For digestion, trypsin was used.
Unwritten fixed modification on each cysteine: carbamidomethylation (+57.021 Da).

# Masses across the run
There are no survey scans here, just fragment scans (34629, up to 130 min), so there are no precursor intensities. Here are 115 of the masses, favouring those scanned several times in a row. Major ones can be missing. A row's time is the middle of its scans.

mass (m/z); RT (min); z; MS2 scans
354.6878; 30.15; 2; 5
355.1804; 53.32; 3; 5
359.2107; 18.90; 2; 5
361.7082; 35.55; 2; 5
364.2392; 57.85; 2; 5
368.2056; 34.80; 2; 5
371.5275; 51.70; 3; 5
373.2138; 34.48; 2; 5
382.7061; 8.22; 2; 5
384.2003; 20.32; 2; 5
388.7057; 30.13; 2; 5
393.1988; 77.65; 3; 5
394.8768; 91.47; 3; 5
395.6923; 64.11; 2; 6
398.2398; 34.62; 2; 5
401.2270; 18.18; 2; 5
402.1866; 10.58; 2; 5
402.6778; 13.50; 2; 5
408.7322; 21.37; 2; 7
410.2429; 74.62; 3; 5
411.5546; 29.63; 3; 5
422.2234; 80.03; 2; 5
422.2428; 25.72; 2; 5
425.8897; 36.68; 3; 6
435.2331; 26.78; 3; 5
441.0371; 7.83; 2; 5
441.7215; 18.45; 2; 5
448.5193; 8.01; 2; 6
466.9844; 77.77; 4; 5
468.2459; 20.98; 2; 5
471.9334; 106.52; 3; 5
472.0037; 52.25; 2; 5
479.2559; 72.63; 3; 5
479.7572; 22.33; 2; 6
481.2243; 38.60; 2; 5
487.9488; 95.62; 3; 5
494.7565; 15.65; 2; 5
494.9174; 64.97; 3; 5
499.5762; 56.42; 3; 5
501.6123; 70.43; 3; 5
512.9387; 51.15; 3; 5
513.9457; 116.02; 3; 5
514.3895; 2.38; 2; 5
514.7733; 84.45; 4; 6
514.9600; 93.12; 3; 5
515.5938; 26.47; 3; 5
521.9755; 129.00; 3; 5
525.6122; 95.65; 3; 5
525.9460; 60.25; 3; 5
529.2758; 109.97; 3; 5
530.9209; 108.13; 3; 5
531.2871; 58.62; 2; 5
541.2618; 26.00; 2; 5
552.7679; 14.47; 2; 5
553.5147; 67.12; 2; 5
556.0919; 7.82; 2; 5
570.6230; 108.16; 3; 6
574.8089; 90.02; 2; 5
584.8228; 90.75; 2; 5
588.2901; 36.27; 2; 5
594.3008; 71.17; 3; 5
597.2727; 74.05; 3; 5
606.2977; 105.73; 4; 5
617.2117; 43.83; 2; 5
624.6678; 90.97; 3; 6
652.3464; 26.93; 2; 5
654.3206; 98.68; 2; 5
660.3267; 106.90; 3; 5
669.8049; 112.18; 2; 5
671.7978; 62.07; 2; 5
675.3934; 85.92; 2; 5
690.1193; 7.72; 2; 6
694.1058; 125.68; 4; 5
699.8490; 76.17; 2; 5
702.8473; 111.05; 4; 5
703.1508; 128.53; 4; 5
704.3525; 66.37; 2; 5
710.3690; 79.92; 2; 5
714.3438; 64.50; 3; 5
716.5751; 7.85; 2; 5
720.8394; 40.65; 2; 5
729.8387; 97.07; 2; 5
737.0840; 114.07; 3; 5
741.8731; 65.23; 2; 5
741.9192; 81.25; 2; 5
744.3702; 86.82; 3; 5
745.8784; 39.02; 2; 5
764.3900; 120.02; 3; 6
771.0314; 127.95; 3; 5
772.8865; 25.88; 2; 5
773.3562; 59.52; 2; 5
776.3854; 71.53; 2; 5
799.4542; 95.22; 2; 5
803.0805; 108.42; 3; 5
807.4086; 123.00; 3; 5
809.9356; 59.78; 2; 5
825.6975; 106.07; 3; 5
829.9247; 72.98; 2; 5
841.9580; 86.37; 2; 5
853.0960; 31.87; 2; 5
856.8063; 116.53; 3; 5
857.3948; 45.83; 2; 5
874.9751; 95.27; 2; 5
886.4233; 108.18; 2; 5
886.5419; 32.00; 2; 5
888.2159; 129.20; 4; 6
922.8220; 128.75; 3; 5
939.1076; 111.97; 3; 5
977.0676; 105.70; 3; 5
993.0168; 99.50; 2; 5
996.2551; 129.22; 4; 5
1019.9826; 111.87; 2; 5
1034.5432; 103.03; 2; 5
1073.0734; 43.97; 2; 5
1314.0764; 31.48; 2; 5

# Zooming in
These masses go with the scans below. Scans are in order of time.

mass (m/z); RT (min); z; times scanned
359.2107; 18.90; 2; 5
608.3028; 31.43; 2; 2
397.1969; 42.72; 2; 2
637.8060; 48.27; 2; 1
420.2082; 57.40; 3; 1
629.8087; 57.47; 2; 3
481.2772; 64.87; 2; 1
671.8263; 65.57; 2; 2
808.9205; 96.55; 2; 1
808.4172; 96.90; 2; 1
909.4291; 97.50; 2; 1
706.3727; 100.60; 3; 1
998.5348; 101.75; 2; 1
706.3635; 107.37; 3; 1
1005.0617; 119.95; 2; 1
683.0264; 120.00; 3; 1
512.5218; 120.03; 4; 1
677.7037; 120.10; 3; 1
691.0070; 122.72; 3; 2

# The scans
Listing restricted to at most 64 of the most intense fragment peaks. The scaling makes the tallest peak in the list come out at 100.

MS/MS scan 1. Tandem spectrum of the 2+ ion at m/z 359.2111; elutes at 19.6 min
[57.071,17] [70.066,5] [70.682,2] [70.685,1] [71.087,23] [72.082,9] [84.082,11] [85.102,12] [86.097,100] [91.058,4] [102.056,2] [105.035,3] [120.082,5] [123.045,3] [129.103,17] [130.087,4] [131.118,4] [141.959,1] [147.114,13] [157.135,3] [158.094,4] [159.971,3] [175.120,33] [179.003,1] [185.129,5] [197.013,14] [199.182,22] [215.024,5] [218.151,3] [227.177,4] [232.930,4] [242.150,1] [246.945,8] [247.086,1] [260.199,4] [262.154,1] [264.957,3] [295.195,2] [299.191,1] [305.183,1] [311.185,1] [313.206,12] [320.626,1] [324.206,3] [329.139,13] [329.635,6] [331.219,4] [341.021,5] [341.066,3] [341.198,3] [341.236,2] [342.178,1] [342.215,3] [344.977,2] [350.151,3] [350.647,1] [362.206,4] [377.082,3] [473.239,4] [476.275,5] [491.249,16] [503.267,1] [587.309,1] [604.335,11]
Candidates:
  LLEGSAK (good)
Fragment assignments: imm K-NH3 at 84.082, imm L/I at 86.097, imm E at 102.056, y1-H2O at 129.103, y1-NH3 at 130.087, y1 at 147.114, a2 at 199.182, y2 at 218.151, b2 at 227.177, y3 at 305.183, y4 at 362.206, y5-H2O at 473.239, y5 at 491.249, y6-NH3 at 587.309, y6 at 604.335

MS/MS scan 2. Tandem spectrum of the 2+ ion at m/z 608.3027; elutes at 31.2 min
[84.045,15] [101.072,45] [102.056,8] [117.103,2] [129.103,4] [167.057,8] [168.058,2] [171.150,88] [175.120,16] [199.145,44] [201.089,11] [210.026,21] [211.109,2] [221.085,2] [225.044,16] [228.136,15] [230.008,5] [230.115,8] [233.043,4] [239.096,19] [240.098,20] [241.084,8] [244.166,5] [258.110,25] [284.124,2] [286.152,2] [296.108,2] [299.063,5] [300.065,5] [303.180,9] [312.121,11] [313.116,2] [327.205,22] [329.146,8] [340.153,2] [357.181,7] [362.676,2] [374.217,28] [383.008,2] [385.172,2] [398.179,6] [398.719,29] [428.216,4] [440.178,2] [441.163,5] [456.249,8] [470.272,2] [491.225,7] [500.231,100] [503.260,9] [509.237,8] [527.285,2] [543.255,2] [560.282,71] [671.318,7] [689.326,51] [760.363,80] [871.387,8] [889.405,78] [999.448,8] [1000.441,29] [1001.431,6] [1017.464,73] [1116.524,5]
Candidates:
  VVQEAEGEAQR (firm)
Fragment assignments: imm E-H2O at 84.045, imm Q at 101.072, imm E at 102.056, a2 at 171.150, y1 at 175.120, b2 at 199.145, int(EA) at 201.089, int(VQ) at 228.136, int(QE-CO) at 230.115, int(QE-H2O) at 240.098, int(QE) at 258.110, y2-NH3 at 286.152, y2 at 303.180, b3 at 327.205, int(QEA) at 329.146, int(VQE) at 357.181, y3 at 374.217, int(VQEA) at 428.216, b4 at 456.249, y9-H2O^2 at 500.231, y4 at 503.260, y9^2 at 509.237, b5 at 527.285, y5-NH3 at 543.255, y5 at 560.282, y6-H2O at 671.318, y6 at 689.326, y7 at 760.363, y8 at 889.405, y9-H2O at 999.448, y9-NH3 at 1000.441, y9 at 1017.464

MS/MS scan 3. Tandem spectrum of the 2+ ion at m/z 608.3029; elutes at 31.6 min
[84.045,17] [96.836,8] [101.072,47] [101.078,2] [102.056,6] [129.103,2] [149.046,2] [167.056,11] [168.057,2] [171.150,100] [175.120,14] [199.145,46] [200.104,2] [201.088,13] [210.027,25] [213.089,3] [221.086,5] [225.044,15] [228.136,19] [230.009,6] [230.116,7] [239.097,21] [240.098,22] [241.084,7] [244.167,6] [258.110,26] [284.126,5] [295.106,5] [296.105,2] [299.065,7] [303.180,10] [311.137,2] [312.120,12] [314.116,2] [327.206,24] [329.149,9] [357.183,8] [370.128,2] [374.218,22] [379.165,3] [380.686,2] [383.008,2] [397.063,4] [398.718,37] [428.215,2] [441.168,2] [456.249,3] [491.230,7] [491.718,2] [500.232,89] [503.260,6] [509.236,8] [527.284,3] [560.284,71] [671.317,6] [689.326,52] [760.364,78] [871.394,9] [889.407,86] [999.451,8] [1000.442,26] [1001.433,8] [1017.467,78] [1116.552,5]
Same precursor as scan 2 and at about the same time. Recurring here: that scan's y3, y4, y5, y6, y7, y8, y9 and y9^2.
Candidates:
  VVQEAEGEAQR (firm)
Fragment assignments: imm E-H2O at 84.045, imm Q at 101.072, imm E at 102.056, a2 at 171.150, y1 at 175.120, b2 at 199.145, int(AQ) at 200.104, int(EA) at 201.088, int(VQ) at 228.136, int(QE-CO) at 230.116, int(QE-H2O) at 240.098, int(QE) at 258.110, y2 at 303.180, int(QEA-H2O) at 311.137, b3 at 327.206, int(QEA) at 329.149, y3 at 374.218, y7^2 at 380.686, int(VQEA) at 428.215, b4 at 456.249, y9-H2O^2 at 500.232, y4 at 503.260, y9^2 at 509.236, b5 at 527.284, y5 at 560.284, y6-H2O at 671.317, y6 at 689.326, y7 at 760.364, y8-H2O at 871.394, y8 at 889.407, y9-H2O at 999.451, y9-NH3 at 1000.442, y9 at 1017.467

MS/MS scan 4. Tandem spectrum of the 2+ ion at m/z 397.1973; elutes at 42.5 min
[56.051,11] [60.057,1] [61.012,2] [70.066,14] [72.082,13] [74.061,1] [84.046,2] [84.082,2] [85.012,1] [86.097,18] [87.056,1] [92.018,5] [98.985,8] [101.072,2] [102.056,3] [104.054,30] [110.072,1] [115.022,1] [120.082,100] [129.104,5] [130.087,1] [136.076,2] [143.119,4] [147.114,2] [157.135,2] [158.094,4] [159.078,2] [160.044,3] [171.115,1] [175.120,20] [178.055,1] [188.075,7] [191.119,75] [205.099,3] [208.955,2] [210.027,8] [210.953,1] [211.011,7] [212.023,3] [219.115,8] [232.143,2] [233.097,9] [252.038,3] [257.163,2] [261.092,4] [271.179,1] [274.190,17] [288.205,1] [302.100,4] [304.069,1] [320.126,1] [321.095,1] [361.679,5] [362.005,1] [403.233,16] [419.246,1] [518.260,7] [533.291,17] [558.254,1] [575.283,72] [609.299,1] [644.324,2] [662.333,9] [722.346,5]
Candidates:
  AFGDEVR (firm)
Fragment assignments: imm V at 72.082, imm E-H2O at 84.046, imm E at 102.056, imm F at 120.082, y1-NH3 at 158.094, y1 at 175.120, a2 at 191.119, int(FG) at 205.099, b2 at 219.115, y2-NH3 at 257.163, y2 at 274.190, int(GDE) at 302.100, int(FGD) at 320.126, y6^2 at 361.679, y3 at 403.233, y4 at 518.260, y5-NH3 at 558.254, y5 at 575.283, y6 at 722.346

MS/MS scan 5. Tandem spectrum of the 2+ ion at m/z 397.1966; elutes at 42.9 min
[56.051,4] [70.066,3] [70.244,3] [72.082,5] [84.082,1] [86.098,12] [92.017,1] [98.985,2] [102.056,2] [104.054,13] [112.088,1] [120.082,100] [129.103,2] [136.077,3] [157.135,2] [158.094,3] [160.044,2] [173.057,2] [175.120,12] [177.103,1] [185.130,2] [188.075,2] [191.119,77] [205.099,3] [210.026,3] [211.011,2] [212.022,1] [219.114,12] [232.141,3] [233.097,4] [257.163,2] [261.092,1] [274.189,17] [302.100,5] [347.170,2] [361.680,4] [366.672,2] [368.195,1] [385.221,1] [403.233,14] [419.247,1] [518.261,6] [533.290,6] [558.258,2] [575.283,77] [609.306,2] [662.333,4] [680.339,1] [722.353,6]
The same precursor as scan 4 and at about the same time. Shared peaks include that scan's b2, y1, y2, y3, y4, y5, y6 and y6^2.
Candidates:
  AFGDEVR (firm)
Fragment assignments: imm V at 72.082, imm E at 102.056, imm R-NH3 at 112.088, imm F at 120.082, y1-NH3 at 158.094, int(GD) at 173.057, y1 at 175.120, int(FG-CO) at 177.103, a2 at 191.119, int(FG) at 205.099, b2 at 219.114, y2-NH3 at 257.163, y2 at 274.189, int(GDE) at 302.100, y6^2 at 361.680, y3-H2O at 385.221, y3 at 403.233, y4 at 518.261, y5-NH3 at 558.258, y5 at 575.283, y6 at 722.353

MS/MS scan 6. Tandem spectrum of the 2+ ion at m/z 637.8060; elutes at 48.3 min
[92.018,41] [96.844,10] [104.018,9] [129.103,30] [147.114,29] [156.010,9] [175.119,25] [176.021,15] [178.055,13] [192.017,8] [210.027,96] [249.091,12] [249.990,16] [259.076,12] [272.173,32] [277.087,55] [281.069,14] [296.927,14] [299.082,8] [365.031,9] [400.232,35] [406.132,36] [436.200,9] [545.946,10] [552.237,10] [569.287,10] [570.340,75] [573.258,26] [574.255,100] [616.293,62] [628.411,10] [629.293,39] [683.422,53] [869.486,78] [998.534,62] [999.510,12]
Candidates:
  M[+15.9949]EEGEIAVQPR (firm)
Fragment assignments: y1 at 175.119, a2 at 249.091, b2-H2O at 259.076, y2 at 272.173, b2 at 277.087, y3 at 400.232, b3 at 406.132, y5 at 570.340, prec-NH3^2 at 629.293, y6 at 683.422, y8 at 869.486, y9 at 998.534

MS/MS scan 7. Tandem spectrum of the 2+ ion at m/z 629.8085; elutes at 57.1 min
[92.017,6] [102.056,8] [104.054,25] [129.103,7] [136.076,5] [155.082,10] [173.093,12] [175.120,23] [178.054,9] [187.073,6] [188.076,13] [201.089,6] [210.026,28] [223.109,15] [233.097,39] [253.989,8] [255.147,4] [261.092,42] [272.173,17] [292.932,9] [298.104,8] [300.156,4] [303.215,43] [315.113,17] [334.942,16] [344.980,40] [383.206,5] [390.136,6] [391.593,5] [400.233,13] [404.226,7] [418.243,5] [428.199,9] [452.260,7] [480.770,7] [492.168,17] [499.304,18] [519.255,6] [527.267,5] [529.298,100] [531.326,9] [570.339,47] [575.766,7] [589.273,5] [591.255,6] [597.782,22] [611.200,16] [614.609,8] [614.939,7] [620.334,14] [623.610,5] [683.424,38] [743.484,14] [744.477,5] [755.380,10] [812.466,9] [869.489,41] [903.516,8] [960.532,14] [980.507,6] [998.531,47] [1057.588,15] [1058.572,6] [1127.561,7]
Relative to scan 6, this peptide measures about 16.00 Da lighter. Shared peaks include scan 6's y1, y2, y3, y5, y6, y8 and y9. Moved by the same mass: that scan's b2 to 261.092, b3 to 390.136.
Candidates:
  MEEGEIAVQPR (firm)
Fragment assignments: imm E at 102.056, imm M at 104.054, y1 at 175.120, a2 at 233.097, y2-NH3 at 255.147, b2 at 261.092, y2 at 272.173, int(GEI) at 300.156, y3-NH3 at 383.206, b3 at 390.136, y3 at 400.233, y4 at 499.304, y5 at 570.339, y6 at 683.424, y7 at 812.466, y8 at 869.489, y9 at 998.531

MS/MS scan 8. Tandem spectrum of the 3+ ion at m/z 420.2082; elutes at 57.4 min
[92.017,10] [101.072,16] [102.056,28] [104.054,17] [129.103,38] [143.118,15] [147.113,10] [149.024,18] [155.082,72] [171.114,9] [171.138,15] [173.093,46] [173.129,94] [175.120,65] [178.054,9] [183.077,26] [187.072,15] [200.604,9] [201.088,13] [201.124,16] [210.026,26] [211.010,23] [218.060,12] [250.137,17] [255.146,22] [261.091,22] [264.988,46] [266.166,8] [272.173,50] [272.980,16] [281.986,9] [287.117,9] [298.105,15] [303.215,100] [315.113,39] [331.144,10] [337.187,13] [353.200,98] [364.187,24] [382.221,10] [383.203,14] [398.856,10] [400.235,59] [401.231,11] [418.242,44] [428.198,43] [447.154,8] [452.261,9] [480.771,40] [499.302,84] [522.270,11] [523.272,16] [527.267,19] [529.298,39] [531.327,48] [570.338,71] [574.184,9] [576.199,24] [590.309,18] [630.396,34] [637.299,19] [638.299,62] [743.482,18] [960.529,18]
Same neutral mass as scan 7, in a different charge state and at about the same time. Recurring here: that scan's b2, y1, y2, y3, y4 and y5.
Candidates:
  MEEGEIAVQPR (firm)
Fragment assignments: imm Q at 101.072, imm E at 102.056, imm M at 104.054, y1 at 175.120, y2-NH3 at 255.146, b2 at 261.091, y2 at 272.173, y3-H2O at 382.221, y3-NH3 at 383.203, y3 at 400.235, b4 at 447.154, y4 at 499.302, y5 at 570.338, b5 at 576.199

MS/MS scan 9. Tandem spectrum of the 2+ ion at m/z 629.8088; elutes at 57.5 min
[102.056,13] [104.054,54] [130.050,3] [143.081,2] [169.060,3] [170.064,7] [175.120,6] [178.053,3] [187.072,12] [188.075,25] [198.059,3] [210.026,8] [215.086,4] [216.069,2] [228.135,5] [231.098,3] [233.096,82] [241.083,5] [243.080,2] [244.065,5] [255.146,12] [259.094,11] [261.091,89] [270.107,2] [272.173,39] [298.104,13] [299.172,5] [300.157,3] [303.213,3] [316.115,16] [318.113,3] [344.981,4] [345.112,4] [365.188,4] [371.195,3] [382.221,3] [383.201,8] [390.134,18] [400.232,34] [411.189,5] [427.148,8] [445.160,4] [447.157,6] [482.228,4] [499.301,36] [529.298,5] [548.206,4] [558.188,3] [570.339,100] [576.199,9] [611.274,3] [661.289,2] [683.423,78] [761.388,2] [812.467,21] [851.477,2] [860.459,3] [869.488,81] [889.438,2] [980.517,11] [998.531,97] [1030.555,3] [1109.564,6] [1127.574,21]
Same neutral mass as scan 8, in a different charge state and at about the same time. Shared peaks include that scan's b2, b4, b5, y1, y2, y3, y4 and y5.
Candidates:
  MEEGEIAVQPR (firm)
Fragment assignments: imm E at 102.056, imm M at 104.054, int(EG-H2O) at 169.060, y1 at 175.120, int(EG) at 187.072, int(VQ) at 228.135, int(EE-CO) at 231.098, a2 at 233.096, int(EE-H2O) at 241.083, b2-H2O at 243.080, y2-NH3 at 255.146, int(EE) at 259.094, b2 at 261.091, y2 at 272.173, int(EEG-H2O) at 298.104, int(AVQ) at 299.172, int(GEI) at 300.157, int(EEG) at 316.115, int(GEIA) at 371.195, y3-H2O at 382.221, y3-NH3 at 383.201, b3 at 390.134, y3 at 400.232, int(EEGE) at 445.160, b4 at 447.157, y4 at 499.301, a5 at 548.206, b5-H2O at 558.188, y5 at 570.339, b5 at 576.199, y6 at 683.423, y7 at 812.467, y8-H2O at 851.477, y8 at 869.488, y9-H2O at 980.517, y9 at 998.531, y10-H2O at 1109.564, y10 at 1127.574

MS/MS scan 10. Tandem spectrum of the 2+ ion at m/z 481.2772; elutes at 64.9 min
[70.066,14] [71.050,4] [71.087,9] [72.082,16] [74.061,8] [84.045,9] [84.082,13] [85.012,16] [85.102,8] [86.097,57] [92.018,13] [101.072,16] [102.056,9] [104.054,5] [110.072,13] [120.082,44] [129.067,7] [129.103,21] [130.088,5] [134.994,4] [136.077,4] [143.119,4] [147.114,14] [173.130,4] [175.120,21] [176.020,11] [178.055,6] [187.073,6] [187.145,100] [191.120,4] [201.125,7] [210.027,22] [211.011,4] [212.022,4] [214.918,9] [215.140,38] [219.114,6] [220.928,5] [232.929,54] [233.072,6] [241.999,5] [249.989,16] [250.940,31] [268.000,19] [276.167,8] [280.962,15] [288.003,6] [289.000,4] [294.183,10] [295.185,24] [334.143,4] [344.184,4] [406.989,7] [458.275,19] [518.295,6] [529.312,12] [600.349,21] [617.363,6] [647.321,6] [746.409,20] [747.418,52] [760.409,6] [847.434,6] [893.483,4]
Candidates:
  TLFAAPVSR (firm)
Fragment assignments: imm P at 70.066, imm V at 72.082, a1 at 74.061, imm L/I at 86.097, imm F at 120.082, y1 at 175.120, a2 at 187.145, int(FA-CO) at 191.120, b2 at 215.140, int(FA) at 219.114, y4 at 458.275, y5 at 529.312, y6 at 600.349, y7 at 747.418
Probable second peptide in the scan: TLEVLETR (2+), giving y2 at 276.167, b3 at 344.184, y4 at 518.295, y5 at 617.363, y6 at 746.409

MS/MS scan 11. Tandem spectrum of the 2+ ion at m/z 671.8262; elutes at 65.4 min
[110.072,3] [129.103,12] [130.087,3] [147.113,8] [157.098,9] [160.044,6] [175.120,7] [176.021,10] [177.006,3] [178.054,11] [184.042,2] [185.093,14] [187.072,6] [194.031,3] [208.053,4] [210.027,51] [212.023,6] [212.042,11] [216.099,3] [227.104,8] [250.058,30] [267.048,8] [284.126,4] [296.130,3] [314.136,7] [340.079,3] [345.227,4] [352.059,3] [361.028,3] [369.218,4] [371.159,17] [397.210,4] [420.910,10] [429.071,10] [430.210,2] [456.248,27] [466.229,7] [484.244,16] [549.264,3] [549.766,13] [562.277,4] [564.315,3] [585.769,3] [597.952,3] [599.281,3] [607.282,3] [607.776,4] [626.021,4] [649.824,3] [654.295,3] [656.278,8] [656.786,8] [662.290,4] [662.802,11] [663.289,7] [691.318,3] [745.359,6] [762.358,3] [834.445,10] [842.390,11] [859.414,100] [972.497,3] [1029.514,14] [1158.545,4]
Candidates:
  SPEGLPAEICRN (firm)
Fragment assignments: a2 at 157.098, b2 at 185.093, int(PEG) at 284.126, b3-H2O at 296.130, b3 at 314.136, b4 at 371.159, int(PEGL) at 397.210, y7^2 at 430.210, a5 at 456.248, b5-H2O at 466.229, b5 at 484.244, y4 at 562.277, y5 at 691.318, y6 at 762.358, y7-NH3 at 842.390, y7 at 859.414, y8 at 972.497, y9 at 1029.514, y10 at 1158.545

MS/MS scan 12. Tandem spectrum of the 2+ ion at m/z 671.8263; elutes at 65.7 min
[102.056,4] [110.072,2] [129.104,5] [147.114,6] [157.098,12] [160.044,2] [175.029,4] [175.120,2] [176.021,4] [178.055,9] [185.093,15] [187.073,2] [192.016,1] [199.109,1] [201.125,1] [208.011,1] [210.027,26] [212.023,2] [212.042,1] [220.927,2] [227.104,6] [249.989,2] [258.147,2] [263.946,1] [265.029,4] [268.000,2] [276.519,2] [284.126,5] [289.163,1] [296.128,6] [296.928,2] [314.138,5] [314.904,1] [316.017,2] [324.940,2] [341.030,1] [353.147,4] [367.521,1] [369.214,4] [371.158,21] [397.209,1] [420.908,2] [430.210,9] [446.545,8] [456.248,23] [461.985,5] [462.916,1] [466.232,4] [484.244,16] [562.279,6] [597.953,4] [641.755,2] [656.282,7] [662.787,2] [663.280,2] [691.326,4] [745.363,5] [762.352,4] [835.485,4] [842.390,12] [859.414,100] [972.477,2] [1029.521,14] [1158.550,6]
The same precursor as scan 11 and at about the same time. Recurring here: that scan's b5, y4, y5, y6, y7, y7^2, y9 and y10.
Candidates:
  SPEGLPAEICRN (firm)
Fragment assignments: imm E at 102.056, a2 at 157.098, b2 at 185.093, int(EG) at 187.073, int(PE-CO) at 199.109, int(PE) at 227.104, int(PEG) at 284.126, y2 at 289.163, b3-H2O at 296.128, b3 at 314.138, b4-H2O at 353.147, b4 at 371.158, int(PEGL) at 397.209, y7^2 at 430.210, a5 at 456.248, b5-H2O at 466.232, b5 at 484.244, y4 at 562.279, y5 at 691.326, y6 at 762.352, y7-NH3 at 842.390, y7 at 859.414, y9 at 1029.521, y10 at 1158.550

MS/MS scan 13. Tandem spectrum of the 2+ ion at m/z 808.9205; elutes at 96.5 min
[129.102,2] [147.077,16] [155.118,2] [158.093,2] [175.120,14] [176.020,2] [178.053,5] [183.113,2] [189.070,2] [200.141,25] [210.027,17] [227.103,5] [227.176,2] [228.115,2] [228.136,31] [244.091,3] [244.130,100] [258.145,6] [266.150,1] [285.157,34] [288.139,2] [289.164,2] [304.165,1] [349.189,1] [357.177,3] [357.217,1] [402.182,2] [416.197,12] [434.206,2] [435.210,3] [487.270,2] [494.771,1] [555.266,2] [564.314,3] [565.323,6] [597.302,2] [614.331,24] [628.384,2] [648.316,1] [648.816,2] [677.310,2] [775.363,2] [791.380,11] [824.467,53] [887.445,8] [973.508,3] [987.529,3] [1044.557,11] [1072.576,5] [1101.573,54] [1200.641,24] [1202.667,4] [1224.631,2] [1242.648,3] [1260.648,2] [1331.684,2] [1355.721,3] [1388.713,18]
Candidates:
  NIGMVGGYPIPEVNR with an M+1 precursor (firm)
Fragment assignments: y1-NH3 at 158.093, y1 at 175.120, int(GM) at 189.070, a2 at 200.141, int(PE) at 227.103, b2 at 228.136, b3 at 285.157, int(GMV) at 288.139, y2 at 289.164, b4 at 416.197, b6-NH3 at 555.266, y5-NH3 at 597.302, y5 at 614.331, y7 at 824.467, y8 at 987.529, y9 at 1044.557, y10 at 1101.573, y11 at 1200.641, y12 at 1331.684, y13 at 1388.713

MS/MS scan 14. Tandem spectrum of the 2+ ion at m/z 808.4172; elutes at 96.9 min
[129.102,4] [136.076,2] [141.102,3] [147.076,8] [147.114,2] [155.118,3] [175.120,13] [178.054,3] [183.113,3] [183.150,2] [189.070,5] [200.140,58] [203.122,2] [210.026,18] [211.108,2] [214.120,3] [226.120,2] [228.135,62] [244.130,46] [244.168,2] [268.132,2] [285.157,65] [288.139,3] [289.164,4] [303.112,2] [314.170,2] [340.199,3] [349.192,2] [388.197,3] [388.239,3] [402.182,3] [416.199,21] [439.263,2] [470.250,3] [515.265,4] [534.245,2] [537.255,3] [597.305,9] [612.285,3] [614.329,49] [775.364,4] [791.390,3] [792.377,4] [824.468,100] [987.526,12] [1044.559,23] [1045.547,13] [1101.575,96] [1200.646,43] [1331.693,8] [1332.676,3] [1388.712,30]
Candidates:
  NIGMVGGYPIPEVNR (firm)
Fragment assignments: imm Y at 136.076, y1 at 175.120, int(GM) at 189.070, a2 at 200.140, b2-NH3 at 211.108, int(VN) at 214.120, b2 at 228.135, b3-NH3 at 268.132, b3 at 285.157, int(GMV) at 288.139, y2 at 289.164, b4 at 416.199, b5 at 515.265, y5-NH3 at 597.305, b7-NH3 at 612.285, y5 at 614.329, b8 at 792.377, y7 at 824.468, y8 at 987.526, y9 at 1044.559, y10 at 1101.575, y11 at 1200.646, y12 at 1331.693, y13 at 1388.712

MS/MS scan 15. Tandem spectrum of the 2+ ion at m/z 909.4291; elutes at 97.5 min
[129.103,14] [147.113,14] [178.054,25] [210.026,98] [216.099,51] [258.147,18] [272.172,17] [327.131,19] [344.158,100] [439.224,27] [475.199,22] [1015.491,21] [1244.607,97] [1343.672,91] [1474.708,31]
Candidates:
  TNQMVTQYNWLYEK (firm)
Fragment assignments: y1-H2O at 129.103, y1 at 147.113, b2 at 216.099, y2-H2O at 258.147, b3-NH3 at 327.131, b3 at 344.158, y3 at 439.224, b4 at 475.199, y7 at 1015.491, y9 at 1244.607, y10 at 1343.672, y11 at 1474.708

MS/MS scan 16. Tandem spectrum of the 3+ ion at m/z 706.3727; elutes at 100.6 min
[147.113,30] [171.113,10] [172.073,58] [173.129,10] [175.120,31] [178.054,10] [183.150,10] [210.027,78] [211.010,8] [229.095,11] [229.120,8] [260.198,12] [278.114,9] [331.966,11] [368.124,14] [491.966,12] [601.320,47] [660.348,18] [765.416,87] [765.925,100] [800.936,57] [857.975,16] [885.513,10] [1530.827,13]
Candidates:
  NGGSSLAPLGTFEGKVPDEIK with an M+1 precursor (good)
Fragment assignments: y1 at 147.113, int(LG) at 171.113, b2 at 172.073, b3 at 229.095, y2 at 260.198, y5 at 601.320, y12^2 at 660.348, y14^2 at 765.416, y15^2 at 800.936, y8 at 885.513

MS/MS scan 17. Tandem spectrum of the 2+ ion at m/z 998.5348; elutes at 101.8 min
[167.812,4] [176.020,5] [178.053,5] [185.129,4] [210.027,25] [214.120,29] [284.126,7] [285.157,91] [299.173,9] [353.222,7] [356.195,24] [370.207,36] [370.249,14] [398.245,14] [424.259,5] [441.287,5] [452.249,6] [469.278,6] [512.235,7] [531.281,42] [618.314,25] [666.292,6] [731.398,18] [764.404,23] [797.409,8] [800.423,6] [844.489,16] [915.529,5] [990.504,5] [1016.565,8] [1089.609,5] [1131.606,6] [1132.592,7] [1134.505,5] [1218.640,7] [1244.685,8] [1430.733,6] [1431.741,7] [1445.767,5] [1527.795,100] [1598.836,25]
Candidates:
  VNAIAPGEIDTAILSPGTEK (firm)
Fragment assignments: int(AI) at 185.129, b2 at 214.120, int(PGE) at 284.126, b3 at 285.157, int(NAI) at 299.173, int(AIAP) at 353.222, a4 at 370.249, b4 at 398.245, a5 at 441.287, b5-NH3 at 452.249, b5 at 469.278, int(PGEID) at 512.235, y5 at 531.281, y6 at 618.314, y7 at 731.398, y15^2 at 764.404, y8 at 844.489, y9 at 915.529, y10 at 1016.565, y11 at 1131.606, y12 at 1244.685, y14 at 1430.733, y14 13C at 1431.741, y15 at 1527.795, y16 at 1598.836

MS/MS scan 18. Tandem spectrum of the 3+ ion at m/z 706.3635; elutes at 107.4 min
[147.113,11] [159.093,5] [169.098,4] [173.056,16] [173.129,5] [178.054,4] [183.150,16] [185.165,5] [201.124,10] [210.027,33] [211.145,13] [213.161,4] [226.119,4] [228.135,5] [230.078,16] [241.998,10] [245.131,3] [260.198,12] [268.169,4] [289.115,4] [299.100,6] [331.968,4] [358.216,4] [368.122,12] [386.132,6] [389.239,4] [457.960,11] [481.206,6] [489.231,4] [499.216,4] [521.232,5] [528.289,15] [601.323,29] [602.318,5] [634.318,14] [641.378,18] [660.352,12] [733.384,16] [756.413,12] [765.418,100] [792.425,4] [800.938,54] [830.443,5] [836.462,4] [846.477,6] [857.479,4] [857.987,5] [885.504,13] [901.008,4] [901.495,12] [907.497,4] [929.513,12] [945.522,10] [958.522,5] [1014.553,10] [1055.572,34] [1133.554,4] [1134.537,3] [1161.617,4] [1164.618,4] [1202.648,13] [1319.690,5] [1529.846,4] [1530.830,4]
Candidates:
  N[+0.9840]GGSSLAPLGTFEGKVPDEIK (good)
Fragment assignments: y1 at 147.113, int(AP) at 169.098, b2 at 173.056, int(SL-CO) at 173.129, int(PL-CO) at 183.150, int(SL) at 201.124, int(PL) at 211.145, b3 at 230.078, y2 at 260.198, int(PLG) at 268.169, int(GGSS) at 289.115, b4-H2O at 299.100, b5-H2O at 386.132, y3 at 389.239, b6-H2O at 499.216, y5 at 601.323, y12^2 at 660.352, y14-H2O^2 at 756.413, y14^2 at 765.418, y15-NH3^2 at 792.425, y15^2 at 800.938, y16^2 at 857.479, y16^2 13C at 857.987, y8 at 885.504, y9 at 1014.553, y10 at 1161.617, y12 at 1319.690, y14 at 1529.846

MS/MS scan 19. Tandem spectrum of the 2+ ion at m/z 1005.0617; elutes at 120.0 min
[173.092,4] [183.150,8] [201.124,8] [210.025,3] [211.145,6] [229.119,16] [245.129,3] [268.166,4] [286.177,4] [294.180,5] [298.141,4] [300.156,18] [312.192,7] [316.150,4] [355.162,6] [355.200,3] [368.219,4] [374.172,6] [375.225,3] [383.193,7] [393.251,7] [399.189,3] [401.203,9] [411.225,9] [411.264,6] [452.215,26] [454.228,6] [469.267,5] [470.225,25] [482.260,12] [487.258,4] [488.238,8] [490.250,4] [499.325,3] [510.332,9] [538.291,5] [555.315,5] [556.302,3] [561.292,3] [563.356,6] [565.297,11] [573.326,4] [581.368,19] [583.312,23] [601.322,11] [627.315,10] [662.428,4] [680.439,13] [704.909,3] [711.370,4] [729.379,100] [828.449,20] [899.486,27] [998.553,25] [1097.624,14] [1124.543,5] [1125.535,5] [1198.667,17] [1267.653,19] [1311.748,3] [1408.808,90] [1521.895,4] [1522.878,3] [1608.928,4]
Candidates:
  DLATSLPITVVAVPAADVEK (firm)
Fragment assignments: int(AT) at 173.092, int(LP-CO) at 183.150, a2 at 201.124, int(LP) at 211.145, b2 at 229.119, int(AVP) at 268.166, int(LAT) at 286.177, int(PIT-H2O) at 294.180, b3 at 300.156, int(PIT) at 312.192, int(PAAD) at 355.162, y3 at 375.225, b4-H2O at 383.193, b4 at 401.203, int(SLPI) at 411.264, int(PAADV) at 454.228, b5-H2O at 470.225, b5 at 488.238, y4 at 490.250, int(PITVV) at 510.332, y5 at 561.292, a6 at 573.326, int(PITVVA) at 581.368, b6-H2O at 583.312, b6 at 601.322, y14^2 at 704.909, y7-H2O at 711.370, y7 at 729.379, y8 at 828.449, y9 at 899.486, y10 at 998.553, y11 at 1097.624, y12 at 1198.667, y13 at 1311.748, y14 at 1408.808, y15 at 1521.895, y16 at 1608.928

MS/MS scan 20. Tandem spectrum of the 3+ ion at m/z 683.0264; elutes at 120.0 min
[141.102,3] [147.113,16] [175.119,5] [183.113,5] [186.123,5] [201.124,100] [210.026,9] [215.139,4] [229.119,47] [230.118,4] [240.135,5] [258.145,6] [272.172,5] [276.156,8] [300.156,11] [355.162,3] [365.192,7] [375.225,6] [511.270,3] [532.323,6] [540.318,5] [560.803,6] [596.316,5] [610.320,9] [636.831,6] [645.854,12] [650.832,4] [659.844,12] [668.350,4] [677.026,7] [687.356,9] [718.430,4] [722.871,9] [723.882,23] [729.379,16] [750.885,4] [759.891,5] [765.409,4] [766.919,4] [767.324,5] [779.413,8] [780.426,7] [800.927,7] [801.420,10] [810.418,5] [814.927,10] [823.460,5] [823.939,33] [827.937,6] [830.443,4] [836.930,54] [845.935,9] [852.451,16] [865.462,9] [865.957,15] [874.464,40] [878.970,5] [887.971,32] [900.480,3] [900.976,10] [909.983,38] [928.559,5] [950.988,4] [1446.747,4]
Candidates:
  DLATSLPITVVAVPAADVEK + a calcium ion in place of two protons (+37.947 Da) (site open) (tentative)
Fragment assignments: y1 at 147.113, a2 at 201.124, int(IT) at 215.139, b2 at 229.119, int(PAA) at 240.135, y2-H2O at 258.145, y2 at 276.156, b3 at 300.156, y3 at 375.225, prec-H2O^3 at 677.026, y14^2 at 723.882, y7 at 767.324, y15^2 at 780.426, y16-H2O^2 at 814.927, y16^2 at 823.939, y17-H2O^2 at 865.462, y17-NH3^2 at 865.957, y17^2 at 874.464, y18-H2O^2 at 900.976, y18^2 at 909.983, y14 at 1446.747

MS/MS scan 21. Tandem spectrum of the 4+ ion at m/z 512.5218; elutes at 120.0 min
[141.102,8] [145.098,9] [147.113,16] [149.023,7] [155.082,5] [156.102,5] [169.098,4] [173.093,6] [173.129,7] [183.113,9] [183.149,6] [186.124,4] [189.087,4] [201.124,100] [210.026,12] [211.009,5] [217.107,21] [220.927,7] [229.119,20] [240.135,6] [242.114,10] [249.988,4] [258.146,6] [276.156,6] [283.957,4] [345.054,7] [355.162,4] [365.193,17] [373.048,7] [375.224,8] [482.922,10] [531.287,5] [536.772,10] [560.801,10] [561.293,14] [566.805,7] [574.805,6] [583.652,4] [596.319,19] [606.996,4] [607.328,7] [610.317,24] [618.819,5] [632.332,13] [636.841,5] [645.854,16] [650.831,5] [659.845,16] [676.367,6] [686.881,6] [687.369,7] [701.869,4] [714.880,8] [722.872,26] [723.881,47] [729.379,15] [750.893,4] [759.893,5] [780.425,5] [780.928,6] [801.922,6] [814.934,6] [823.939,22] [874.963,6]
Candidates: unassigned

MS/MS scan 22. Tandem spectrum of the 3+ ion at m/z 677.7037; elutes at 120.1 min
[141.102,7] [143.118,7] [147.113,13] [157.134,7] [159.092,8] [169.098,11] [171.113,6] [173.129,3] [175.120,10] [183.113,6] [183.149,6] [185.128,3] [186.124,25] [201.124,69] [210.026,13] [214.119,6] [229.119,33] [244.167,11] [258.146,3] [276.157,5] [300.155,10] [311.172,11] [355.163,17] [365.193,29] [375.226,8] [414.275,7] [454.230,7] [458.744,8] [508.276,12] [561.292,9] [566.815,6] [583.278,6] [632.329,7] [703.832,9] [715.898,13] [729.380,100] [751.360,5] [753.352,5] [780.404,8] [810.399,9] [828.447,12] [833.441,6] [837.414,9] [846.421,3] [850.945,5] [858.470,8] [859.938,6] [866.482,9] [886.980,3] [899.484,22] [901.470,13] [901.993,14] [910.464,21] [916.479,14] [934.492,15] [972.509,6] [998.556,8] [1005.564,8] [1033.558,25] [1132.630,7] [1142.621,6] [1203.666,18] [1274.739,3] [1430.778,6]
Candidates: no peptide assigned

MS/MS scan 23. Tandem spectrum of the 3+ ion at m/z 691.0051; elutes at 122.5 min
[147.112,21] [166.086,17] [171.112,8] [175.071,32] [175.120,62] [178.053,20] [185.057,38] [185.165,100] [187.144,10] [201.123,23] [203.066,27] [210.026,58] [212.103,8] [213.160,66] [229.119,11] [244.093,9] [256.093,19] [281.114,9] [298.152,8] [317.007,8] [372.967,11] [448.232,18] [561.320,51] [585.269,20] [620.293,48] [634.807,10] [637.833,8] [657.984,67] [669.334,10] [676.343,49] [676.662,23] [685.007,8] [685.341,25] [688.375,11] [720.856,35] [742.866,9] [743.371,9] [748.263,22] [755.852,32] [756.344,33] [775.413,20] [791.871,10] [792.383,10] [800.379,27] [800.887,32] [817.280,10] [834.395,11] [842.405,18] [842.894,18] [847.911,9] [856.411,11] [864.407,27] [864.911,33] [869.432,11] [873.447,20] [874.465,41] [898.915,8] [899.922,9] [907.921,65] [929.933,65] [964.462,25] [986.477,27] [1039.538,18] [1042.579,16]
Candidates: not identified

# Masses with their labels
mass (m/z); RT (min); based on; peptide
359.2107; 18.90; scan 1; LLEGSAK
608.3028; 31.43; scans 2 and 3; VVQEAEGEAQR
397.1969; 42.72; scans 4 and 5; AFGDEVR
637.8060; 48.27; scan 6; M[+15.9949]EEGEIAVQPR
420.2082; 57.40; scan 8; MEEGEIAVQPR
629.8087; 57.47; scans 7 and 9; MEEGEIAVQPR
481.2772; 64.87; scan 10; TLFAAPVSR
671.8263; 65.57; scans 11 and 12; SPEGLPAEICRN
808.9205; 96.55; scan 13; NIGMVGGYPIPEVNR with an M+1 precursor
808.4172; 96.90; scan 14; NIGMVGGYPIPEVNR
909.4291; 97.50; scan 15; TNQMVTQYNWLYEK
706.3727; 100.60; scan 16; NGGSSLAPLGTFEGKVPDEIK with an M+1 precursor
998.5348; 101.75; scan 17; VNAIAPGEIDTAILSPGTEK
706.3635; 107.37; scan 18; N[+0.9840]GGSSLAPLGTFEGKVPDEIK
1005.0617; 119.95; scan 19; DLATSLPITVVAVPAADVEK
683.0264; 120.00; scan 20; DLATSLPITVVAVPAADVEK + a calcium ion in place of two protons (+37.947 Da) (site open) (only a guess)
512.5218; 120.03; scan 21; no label
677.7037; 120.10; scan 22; no label
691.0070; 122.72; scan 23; no label